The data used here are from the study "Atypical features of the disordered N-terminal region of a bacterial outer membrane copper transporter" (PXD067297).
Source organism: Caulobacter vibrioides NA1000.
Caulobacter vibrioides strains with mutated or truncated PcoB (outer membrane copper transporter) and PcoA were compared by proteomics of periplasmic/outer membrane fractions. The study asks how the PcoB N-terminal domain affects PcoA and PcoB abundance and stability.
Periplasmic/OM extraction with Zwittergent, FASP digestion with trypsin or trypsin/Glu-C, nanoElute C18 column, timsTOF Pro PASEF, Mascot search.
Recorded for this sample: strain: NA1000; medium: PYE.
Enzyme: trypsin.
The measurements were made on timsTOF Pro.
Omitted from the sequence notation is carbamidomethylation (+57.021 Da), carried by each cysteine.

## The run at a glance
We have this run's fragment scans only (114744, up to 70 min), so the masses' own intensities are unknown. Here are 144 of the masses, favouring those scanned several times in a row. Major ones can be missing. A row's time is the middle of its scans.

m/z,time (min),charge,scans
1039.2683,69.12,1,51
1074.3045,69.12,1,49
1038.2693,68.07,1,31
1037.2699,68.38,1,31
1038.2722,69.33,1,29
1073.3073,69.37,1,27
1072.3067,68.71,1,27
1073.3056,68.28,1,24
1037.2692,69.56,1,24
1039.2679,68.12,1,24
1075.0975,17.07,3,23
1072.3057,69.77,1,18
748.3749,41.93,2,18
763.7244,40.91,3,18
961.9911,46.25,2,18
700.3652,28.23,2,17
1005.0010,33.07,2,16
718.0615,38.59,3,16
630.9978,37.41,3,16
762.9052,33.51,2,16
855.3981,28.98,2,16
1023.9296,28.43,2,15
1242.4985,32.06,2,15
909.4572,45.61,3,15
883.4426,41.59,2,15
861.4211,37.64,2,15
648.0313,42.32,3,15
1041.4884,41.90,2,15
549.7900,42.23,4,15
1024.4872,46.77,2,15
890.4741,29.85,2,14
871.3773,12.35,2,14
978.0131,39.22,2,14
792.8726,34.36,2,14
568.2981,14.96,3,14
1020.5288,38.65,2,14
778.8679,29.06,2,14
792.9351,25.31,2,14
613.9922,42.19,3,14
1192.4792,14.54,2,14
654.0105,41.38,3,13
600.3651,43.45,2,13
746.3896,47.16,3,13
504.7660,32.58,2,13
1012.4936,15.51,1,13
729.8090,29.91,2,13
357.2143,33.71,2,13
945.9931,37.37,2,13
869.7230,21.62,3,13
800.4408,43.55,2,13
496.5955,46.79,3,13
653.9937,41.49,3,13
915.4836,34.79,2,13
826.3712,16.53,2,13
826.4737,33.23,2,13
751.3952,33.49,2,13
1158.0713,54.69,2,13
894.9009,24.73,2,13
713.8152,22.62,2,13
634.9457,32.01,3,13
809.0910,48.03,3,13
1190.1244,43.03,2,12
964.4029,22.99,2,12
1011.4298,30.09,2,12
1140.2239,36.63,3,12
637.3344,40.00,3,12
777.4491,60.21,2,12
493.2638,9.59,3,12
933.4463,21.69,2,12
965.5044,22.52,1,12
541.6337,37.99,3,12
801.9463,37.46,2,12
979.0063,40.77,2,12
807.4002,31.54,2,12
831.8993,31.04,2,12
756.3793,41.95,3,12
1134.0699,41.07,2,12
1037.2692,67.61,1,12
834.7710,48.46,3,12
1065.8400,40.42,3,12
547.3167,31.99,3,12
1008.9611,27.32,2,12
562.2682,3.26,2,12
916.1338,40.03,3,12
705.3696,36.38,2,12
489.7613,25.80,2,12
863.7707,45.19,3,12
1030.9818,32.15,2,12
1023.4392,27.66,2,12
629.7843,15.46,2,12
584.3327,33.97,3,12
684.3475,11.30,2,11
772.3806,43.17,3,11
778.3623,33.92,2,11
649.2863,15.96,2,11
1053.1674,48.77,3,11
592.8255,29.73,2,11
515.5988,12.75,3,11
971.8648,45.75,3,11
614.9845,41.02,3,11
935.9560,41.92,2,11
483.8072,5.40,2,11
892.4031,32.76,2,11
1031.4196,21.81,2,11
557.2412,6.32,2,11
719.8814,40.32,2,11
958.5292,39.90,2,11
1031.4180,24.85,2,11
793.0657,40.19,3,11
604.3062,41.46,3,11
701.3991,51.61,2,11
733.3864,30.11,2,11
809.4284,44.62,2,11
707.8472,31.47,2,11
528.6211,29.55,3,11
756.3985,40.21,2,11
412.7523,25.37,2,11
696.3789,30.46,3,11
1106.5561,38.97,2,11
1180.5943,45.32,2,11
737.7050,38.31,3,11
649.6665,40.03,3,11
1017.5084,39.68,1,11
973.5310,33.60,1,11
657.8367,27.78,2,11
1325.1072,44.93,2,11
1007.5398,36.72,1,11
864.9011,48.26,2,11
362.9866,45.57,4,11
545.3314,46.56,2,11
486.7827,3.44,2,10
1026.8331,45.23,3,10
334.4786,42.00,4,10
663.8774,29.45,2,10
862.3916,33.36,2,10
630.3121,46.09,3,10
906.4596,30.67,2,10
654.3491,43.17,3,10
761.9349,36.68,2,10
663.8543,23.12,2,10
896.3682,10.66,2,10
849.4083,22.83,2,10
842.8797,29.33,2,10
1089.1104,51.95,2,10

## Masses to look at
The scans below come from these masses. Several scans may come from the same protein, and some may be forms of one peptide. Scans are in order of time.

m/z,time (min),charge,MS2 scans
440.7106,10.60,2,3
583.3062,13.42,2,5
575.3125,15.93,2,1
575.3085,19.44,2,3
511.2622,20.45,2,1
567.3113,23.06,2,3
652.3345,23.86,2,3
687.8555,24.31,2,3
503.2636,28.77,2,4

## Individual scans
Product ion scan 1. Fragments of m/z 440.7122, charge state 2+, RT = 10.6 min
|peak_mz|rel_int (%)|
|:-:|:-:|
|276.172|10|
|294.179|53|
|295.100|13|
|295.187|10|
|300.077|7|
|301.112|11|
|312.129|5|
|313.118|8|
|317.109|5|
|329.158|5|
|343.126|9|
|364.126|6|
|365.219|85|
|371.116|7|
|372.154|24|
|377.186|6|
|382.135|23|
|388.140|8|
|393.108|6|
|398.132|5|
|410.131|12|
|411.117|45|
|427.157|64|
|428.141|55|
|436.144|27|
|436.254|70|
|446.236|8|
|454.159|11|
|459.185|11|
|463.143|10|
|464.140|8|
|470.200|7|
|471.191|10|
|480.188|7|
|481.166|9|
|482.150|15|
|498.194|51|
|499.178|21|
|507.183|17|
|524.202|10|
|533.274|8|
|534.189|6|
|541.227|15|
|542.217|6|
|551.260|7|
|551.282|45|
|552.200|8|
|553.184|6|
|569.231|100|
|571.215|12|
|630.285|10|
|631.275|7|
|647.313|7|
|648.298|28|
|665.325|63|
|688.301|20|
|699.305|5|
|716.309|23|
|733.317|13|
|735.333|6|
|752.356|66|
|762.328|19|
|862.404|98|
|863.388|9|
Leading candidate: QSNDAAFK (0.99)
Ion assignments: 276.172 y_2-18, 294.179 y_2, 301.112 int. NDA, 312.129 b_3-18, 313.118 b_3-17, 317.109 int. SND, 365.219 y_3, 372.154 int. NDAA, 427.157 b_4-18, 428.141 b_4-17, 436.254 y_4, 498.194 b_5-18, 499.178 b_5-17, 533.274 y_5-18, 551.282 y_5, 569.231 b_6-18, 647.313 y_6-18, 648.298 y_6-17, 665.325 y_6, 735.333 y_7-17, 752.356 y_7

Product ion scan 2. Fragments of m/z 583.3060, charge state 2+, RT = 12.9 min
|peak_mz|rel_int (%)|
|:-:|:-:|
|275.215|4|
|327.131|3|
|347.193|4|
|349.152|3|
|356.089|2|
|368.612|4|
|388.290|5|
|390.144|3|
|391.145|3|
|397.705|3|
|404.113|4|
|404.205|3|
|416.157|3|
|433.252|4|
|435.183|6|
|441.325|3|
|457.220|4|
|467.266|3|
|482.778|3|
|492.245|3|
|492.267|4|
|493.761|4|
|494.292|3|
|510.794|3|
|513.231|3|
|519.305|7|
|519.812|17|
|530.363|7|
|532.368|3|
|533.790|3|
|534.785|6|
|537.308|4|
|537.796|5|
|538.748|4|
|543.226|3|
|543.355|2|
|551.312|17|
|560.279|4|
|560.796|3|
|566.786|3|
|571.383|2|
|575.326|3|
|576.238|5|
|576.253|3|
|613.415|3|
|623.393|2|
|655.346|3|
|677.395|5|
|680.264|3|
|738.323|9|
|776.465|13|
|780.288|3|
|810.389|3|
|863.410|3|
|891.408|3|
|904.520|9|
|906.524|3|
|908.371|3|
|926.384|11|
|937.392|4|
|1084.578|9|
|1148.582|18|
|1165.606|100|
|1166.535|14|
Leading candidate: M(ox)NQVM(ox)AALKK (0.90)
Ion assignments: 388.290 y_3, 390.144 b_3, 530.363 y_5, 677.395 y_6, 776.465 y_7, 863.410 a_8, 891.408 b_8, 904.520 y_8, 1165.606 precursor

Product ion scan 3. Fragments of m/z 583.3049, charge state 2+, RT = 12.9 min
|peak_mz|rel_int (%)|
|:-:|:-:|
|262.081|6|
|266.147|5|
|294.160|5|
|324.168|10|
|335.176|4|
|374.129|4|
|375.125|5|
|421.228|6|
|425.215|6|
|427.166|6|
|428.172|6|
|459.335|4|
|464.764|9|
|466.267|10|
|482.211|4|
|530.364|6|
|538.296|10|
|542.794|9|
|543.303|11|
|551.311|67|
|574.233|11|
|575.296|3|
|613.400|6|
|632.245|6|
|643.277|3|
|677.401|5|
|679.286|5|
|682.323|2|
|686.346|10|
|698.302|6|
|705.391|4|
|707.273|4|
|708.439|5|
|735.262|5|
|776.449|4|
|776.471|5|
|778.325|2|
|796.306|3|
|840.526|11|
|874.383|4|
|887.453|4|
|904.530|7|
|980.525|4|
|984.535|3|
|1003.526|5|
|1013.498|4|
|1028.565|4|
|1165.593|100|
The same precursor as scan 2 and at about the same time. Shared peaks include scan 2's y_5, y_6, y_7 and y_8.
Leading candidate: M(ox)NQVM(ox)AALKK (0.90)
Ion assignments: 262.081 b_2, 425.215 b_4-64, 459.335 y_4, 530.364 y_5, 551.311 precursor-64^2+, 613.400 y_6-64, 677.401 y_6, 679.286 a_6, 707.273 b_6, 776.471 y_7, 778.325 b_7, 840.526 y_8-64, 874.383 b_8-17, 904.530 y_8

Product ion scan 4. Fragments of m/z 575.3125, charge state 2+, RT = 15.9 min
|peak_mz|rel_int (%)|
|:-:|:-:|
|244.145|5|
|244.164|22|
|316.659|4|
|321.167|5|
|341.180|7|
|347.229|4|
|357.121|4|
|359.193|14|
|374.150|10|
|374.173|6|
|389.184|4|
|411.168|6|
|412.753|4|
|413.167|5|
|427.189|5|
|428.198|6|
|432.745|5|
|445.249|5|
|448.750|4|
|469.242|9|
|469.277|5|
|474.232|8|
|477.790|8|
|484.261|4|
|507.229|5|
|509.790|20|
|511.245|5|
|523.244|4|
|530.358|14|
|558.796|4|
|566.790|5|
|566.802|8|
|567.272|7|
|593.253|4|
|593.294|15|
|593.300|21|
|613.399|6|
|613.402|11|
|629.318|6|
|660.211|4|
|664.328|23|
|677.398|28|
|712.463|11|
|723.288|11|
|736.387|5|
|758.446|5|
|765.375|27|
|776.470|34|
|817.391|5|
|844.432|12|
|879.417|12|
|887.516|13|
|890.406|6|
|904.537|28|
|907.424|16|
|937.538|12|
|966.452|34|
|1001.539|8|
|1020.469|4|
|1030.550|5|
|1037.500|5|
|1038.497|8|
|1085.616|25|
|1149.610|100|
Relative to scan 3, this peptide measures about 15.98 Da lighter. Recurring here: that scan's y_5, y_6, y_7 and y_8.
Leading candidate: MNQVM(ox)AALKK (0.99)
Ion assignments: 357.121 b_3-17, 374.150 b_3, 389.184 int. VM(ox)AA, 477.790 y_9-64^2+, 509.790 y_9^2+, 530.358 y_5, 566.802 precursor-17^2+, 613.402 y_6-64, 677.398 y_6, 776.470 y_7, 887.516 y_8-17, 904.537 y_8, 1001.539 y_9-17, 1149.610 precursor
Probable co-eluting peptide: LASNTAAYDPK (2+), giving 244.164 y_2, 359.193 y_3, 593.294 y_5, 664.328 y_6, 765.375 y_7, 879.417 y_8, 966.452 y_9

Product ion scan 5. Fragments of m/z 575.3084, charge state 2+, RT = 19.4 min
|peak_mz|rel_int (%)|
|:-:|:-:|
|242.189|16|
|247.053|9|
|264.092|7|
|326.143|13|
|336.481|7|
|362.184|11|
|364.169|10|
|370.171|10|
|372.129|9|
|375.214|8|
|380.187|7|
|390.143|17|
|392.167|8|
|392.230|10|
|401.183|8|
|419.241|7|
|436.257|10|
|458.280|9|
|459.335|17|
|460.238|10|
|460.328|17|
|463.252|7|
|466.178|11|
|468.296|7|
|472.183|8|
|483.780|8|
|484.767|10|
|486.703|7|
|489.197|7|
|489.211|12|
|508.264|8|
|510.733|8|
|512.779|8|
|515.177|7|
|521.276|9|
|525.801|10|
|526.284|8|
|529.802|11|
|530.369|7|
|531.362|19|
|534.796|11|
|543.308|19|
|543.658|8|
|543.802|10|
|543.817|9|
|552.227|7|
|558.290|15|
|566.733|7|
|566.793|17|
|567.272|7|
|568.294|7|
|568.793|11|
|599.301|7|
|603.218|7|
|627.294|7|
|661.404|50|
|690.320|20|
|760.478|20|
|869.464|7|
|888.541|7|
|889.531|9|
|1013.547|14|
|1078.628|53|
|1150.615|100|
Relative to scan 3, the neutral mass is about 15.99 Da lighter. Shared peaks include scan 3's y_4 and y_5. Shifted by that mass: scan 3's y_6 to 661.404, y_7 to 760.478, y_8 to 888.541.
Leading candidate: M(ox)NQVMAALKK (0.99)
Ion assignments: 372.129 b_3-18, 390.143 b_3, 436.257 y_8-17^2+, 459.335 y_4, 472.183 b_4-17, 489.211 b_4, 530.369 y_5, 566.793 precursor-17^2+, 603.218 b_5-17, 627.294 b_6-64, 661.404 y_6, 760.478 y_7, 888.541 y_8

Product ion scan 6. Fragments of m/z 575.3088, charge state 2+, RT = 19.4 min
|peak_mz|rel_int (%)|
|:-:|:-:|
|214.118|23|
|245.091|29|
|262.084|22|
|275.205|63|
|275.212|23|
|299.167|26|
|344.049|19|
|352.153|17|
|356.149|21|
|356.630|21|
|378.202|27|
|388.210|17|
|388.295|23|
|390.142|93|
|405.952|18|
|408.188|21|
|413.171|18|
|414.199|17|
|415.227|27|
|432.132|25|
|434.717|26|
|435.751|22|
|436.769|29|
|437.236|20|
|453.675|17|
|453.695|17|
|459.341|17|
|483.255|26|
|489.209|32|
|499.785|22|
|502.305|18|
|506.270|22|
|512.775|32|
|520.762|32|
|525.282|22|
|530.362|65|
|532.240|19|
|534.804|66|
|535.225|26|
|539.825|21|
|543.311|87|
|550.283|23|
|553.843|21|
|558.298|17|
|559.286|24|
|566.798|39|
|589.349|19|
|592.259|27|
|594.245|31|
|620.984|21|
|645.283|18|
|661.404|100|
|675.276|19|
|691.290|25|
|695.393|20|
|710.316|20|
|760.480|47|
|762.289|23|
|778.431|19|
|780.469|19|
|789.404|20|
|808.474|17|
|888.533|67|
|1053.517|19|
The same precursor as scan 5 and at about the same time. Recurring here: scan 5's b_3, b_4, y_5, y_6, y_7 and y_8.
Leading candidate: M(ox)NQVMAALKK (0.99)
Ion assignments: 262.084 b_2, 275.205 y_2, 388.295 y_3, 390.142 b_3, 489.209 b_4, 530.362 y_5, 543.311 precursor-64^2+, 566.798 precursor-17^2+, 661.404 y_6, 691.290 b_6, 760.480 y_7, 888.533 y_8

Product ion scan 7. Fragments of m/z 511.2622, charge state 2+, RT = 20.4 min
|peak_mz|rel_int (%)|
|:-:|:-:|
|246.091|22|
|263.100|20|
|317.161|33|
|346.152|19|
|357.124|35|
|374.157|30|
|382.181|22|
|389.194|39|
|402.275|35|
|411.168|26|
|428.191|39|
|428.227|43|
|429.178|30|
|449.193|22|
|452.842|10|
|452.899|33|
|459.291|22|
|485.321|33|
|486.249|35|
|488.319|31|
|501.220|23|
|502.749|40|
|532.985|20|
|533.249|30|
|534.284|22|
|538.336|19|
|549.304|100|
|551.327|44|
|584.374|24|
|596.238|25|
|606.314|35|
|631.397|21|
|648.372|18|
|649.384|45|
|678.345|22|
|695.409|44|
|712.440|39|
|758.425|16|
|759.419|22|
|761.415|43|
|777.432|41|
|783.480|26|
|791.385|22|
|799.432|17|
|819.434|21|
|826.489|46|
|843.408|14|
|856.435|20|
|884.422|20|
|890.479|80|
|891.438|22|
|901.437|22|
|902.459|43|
Leading candidate: MNQVM(ox)AALK (0.99)
Ion assignments: 246.091 b_2, 346.152 a_3, 357.124 b_3-17, 402.275 y_4, 502.749 precursor-17^2+, 549.304 y_5, 584.374 y_6-64, 648.372 y_6, 712.440 y_7-64, 759.419 y_7-17, 890.479 y_8

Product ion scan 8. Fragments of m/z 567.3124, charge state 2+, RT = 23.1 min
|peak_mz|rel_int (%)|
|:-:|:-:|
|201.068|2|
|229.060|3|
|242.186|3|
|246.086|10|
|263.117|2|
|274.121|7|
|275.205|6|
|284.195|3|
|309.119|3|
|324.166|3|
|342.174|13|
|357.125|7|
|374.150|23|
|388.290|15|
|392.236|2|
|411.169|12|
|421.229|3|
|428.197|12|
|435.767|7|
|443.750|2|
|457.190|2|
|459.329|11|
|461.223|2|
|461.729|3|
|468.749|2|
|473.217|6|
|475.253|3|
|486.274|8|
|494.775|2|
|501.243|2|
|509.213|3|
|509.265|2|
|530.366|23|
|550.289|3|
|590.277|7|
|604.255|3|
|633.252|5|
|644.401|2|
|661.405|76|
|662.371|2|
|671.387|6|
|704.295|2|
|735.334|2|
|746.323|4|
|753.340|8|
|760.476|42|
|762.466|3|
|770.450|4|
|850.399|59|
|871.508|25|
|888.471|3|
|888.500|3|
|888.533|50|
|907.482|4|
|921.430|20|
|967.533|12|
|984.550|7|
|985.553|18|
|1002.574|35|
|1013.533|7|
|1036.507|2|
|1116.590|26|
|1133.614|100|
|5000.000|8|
Against scan 5, the neutral mass is about 15.99 Da lighter. Shared peaks include scan 5's y_4, y_5, y_6, y_7 and y_8. Moved by the same mass: that scan's b_3 to 374.150, b_4 to 473.217.
Leading candidate: MNQVMAALKK (0.99)
Ion assignments: 229.060 b_2-17, 242.186 int. LK, 246.086 b_2, 274.121 int. MAA, 275.205 y_2, 342.174 int. NQV, 357.125 b_3-17, 374.150 b_3, 388.290 y_3, 459.329 y_4, 473.217 b_4, 530.366 y_5, 604.255 b_5, 661.405 y_6, 746.323 b_7, 760.476 y_7, 871.508 y_8-17, 888.533 y_8, 985.553 y_9-17, 1002.574 y_9, 1133.614 precursor
Probable co-eluting peptide: VIAPYDAADAK (2+), giving 284.195 b_3, 475.253 y_5, 590.277 y_6, 753.340 y_7, 921.430 y_9

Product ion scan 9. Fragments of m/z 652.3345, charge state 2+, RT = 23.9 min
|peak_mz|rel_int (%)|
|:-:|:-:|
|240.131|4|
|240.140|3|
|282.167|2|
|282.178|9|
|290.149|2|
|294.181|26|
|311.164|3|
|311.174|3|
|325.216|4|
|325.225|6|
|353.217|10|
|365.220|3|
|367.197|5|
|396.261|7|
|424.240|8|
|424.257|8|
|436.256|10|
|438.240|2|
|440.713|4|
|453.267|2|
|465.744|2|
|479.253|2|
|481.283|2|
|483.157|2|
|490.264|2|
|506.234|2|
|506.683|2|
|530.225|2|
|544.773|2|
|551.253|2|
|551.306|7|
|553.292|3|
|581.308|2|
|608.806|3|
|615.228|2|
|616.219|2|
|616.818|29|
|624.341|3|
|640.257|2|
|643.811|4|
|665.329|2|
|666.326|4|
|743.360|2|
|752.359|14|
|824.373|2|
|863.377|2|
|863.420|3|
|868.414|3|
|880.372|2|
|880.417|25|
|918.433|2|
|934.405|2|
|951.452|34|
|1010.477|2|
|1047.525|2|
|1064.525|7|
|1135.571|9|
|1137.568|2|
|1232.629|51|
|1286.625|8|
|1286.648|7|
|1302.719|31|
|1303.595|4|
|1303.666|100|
Compared with scan 1, the neutral mass is about 423.24 Da heavier. The peaks in common include scan 1's y_2, y_3, y_4, y_6 and y_7.
Leading candidate: APALAQSNDAAFK (0.99)
Ion assignments: 240.131 b_3, 290.149 int. AAF, 294.181 y_2, 325.225 a_4, 353.217 b_4, 365.220 y_3, 396.261 a_5, 424.257 b_5, 436.256 y_4, 440.713 y_8^2+, 616.818 y_12^2+, 643.811 precursor-17^2+, 665.329 y_6, 752.359 y_7, 863.377 y_8-17, 868.414 b_9, 880.417 y_8, 951.452 y_9, 1010.477 b_11, 1047.525 y_10-17, 1064.525 y_10, 1135.571 y_11, 1232.629 y_12, 1303.666 precursor

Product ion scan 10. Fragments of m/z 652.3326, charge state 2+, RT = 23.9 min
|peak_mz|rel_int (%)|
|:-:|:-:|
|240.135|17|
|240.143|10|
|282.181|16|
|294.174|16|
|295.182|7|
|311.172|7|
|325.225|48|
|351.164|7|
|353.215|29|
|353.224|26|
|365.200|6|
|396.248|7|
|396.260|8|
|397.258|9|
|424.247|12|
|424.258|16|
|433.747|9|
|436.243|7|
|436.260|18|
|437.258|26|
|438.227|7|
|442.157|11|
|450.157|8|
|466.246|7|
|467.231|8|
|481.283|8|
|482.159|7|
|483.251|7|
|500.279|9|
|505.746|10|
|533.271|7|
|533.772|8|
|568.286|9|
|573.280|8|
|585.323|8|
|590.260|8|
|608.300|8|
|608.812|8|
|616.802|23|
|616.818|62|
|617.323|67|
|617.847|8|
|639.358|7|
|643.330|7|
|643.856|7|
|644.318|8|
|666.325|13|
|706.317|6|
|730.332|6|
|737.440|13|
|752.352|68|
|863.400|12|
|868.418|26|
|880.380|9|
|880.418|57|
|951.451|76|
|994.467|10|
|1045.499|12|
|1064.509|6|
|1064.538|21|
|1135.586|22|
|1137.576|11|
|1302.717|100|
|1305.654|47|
The same precursor as scan 9 and at about the same time. The peaks in common include scan 9's b_9, y_4, y_7, y_8, y_9, y_10, y_11 and y_12^2+.
Leading candidate: APALAQSNDAAFK (0.99)
Ion assignments: 240.135 b_3, 282.181 int. PAL, 325.225 a_4, 353.215 b_4, 396.260 a_5, 424.258 b_5, 436.260 y_4, 467.231 y_9-18^2+, 533.271 y_5-18, 568.286 y_11^2+, 608.300 y_12-17^2+, 616.818 y_12^2+, 617.323 y_12^2+ isotope, 639.358 b_7, 643.330 precursor-18^2+, 752.352 y_7, 863.400 y_8-17, 868.418 b_9, 880.418 y_8, 951.451 y_9, 1064.538 y_10, 1135.586 y_11

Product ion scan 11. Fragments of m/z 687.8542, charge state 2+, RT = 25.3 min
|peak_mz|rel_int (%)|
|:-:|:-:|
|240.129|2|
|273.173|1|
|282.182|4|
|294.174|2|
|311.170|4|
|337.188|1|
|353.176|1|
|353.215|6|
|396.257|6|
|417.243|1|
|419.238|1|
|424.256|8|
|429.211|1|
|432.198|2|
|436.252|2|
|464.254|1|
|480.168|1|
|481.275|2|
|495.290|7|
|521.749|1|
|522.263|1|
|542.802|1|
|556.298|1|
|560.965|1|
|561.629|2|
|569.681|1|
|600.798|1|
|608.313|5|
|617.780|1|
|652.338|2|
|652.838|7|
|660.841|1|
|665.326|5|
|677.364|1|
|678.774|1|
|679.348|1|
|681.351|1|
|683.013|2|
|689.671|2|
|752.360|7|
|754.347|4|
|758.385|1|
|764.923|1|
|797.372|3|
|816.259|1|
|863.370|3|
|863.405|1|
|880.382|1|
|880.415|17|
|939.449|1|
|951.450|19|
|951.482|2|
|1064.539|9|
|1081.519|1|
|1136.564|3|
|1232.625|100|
Relative to scan 9, the neutral mass is about 71.04 Da heavier. Recurring here: that scan's y_4, y_6, y_7, y_8, y_9, y_10 and y_12. Moved by the same mass: that scan's b_3 to 311.170 (b_4 here), b_4 to 424.256 (b_5 here), b_5 to 495.290 (b_6 here), b_9 to 939.449 (b_10 here), b_11 to 1081.519 (b_12 here).
Leading candidate: AAPALAQSNDAAFK (0.99)
Ion assignments: 282.182 int. PAL, 311.170 b_4, 396.257 a_5, 424.256 b_5, 432.198 y_8-17^2+, 436.252 y_4, 481.275 int. PALAQ, 495.290 b_6, 608.313 y_12-17^2+, 652.338 y_13^2+, 665.326 y_6, 679.348 precursor-17^2+, 752.360 y_7, 863.405 y_8-17, 880.415 y_8, 939.449 b_10, 951.450 y_9, 1064.539 y_10, 1081.519 b_12, 1232.625 y_12

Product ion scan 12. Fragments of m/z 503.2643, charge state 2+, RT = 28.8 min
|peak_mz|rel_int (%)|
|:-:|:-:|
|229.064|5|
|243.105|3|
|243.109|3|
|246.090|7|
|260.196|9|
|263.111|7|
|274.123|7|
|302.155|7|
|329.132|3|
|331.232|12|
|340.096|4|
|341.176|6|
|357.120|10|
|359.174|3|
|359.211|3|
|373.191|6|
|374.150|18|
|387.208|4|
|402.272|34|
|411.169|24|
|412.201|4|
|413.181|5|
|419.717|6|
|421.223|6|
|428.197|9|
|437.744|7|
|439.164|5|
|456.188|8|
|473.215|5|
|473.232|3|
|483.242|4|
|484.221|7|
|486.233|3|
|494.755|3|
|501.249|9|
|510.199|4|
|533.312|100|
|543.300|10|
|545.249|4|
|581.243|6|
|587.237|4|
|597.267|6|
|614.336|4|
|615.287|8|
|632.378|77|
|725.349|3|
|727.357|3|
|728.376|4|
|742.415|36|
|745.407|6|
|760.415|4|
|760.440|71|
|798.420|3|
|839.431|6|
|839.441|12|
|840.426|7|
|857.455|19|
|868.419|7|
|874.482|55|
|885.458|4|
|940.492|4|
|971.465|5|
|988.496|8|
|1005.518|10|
Against scan 7, this peptide measures about 16.00 Da lighter. Recurring here: that scan's b_2 and y_4. Shifted by that mass: that scan's y_5 to 533.312, y_6 to 632.378, y_8 to 874.482.
Leading candidate: MNQVMAALK (0.99)
Ion assignments: 229.064 b_2-17, 243.109 int. NQ, 246.090 b_2, 260.196 y_2, 274.123 int. MAA, 302.155 int. VMA, 331.232 y_3, 357.120 b_3-17, 359.174 int. QVM, 373.191 int. VMAA, 374.150 b_3, 387.208 int. MAAL, 402.272 y_4, 437.744 y_8^2+, 456.188 b_4-17, 473.215 b_4, 494.755 precursor-17^2+, 533.312 y_5, 587.237 b_5-17, 632.378 y_6, 760.440 y_7, 857.455 y_8-17, 874.482 y_8, 1005.518 precursor

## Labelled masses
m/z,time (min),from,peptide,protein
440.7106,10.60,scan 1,QSNDAAFK,SIMPL family protein (A0A0H3CAI1)
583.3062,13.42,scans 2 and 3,M(ox)NQVM(ox)AALKK,SIMPL family protein (A0A0H3CAI1)
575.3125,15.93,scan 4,MNQVM(ox)AALKK,SIMPL family protein (A0A0H3CAI1)
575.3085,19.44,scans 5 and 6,M(ox)NQVMAALKK,SIMPL family protein (A0A0H3CAI1)
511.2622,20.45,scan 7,MNQVM(ox)AALK,SIMPL family protein (A0A0H3CAI1)
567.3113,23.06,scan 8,MNQVMAALKK,SIMPL family protein (A0A0H3CAI1)
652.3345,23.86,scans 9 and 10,APALAQSNDAAFK,SIMPL family protein (A0A0H3CAI1)
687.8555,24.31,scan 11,AAPALAQSNDAAFK,SIMPL family protein (A0A0H3CAI1)
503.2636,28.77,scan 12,MNQVMAALK,SIMPL family protein (A0A0H3CAI1)

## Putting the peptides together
- Scans 1, 2, 3, 4, 5, 6, 7, 8, 9, 10, 11 and 12: 5 peptides of SIMPL family protein (CCNA_02378, A0A0H3CAI1). These scans cover residues 26-39 and 82-91 of its 248 residues.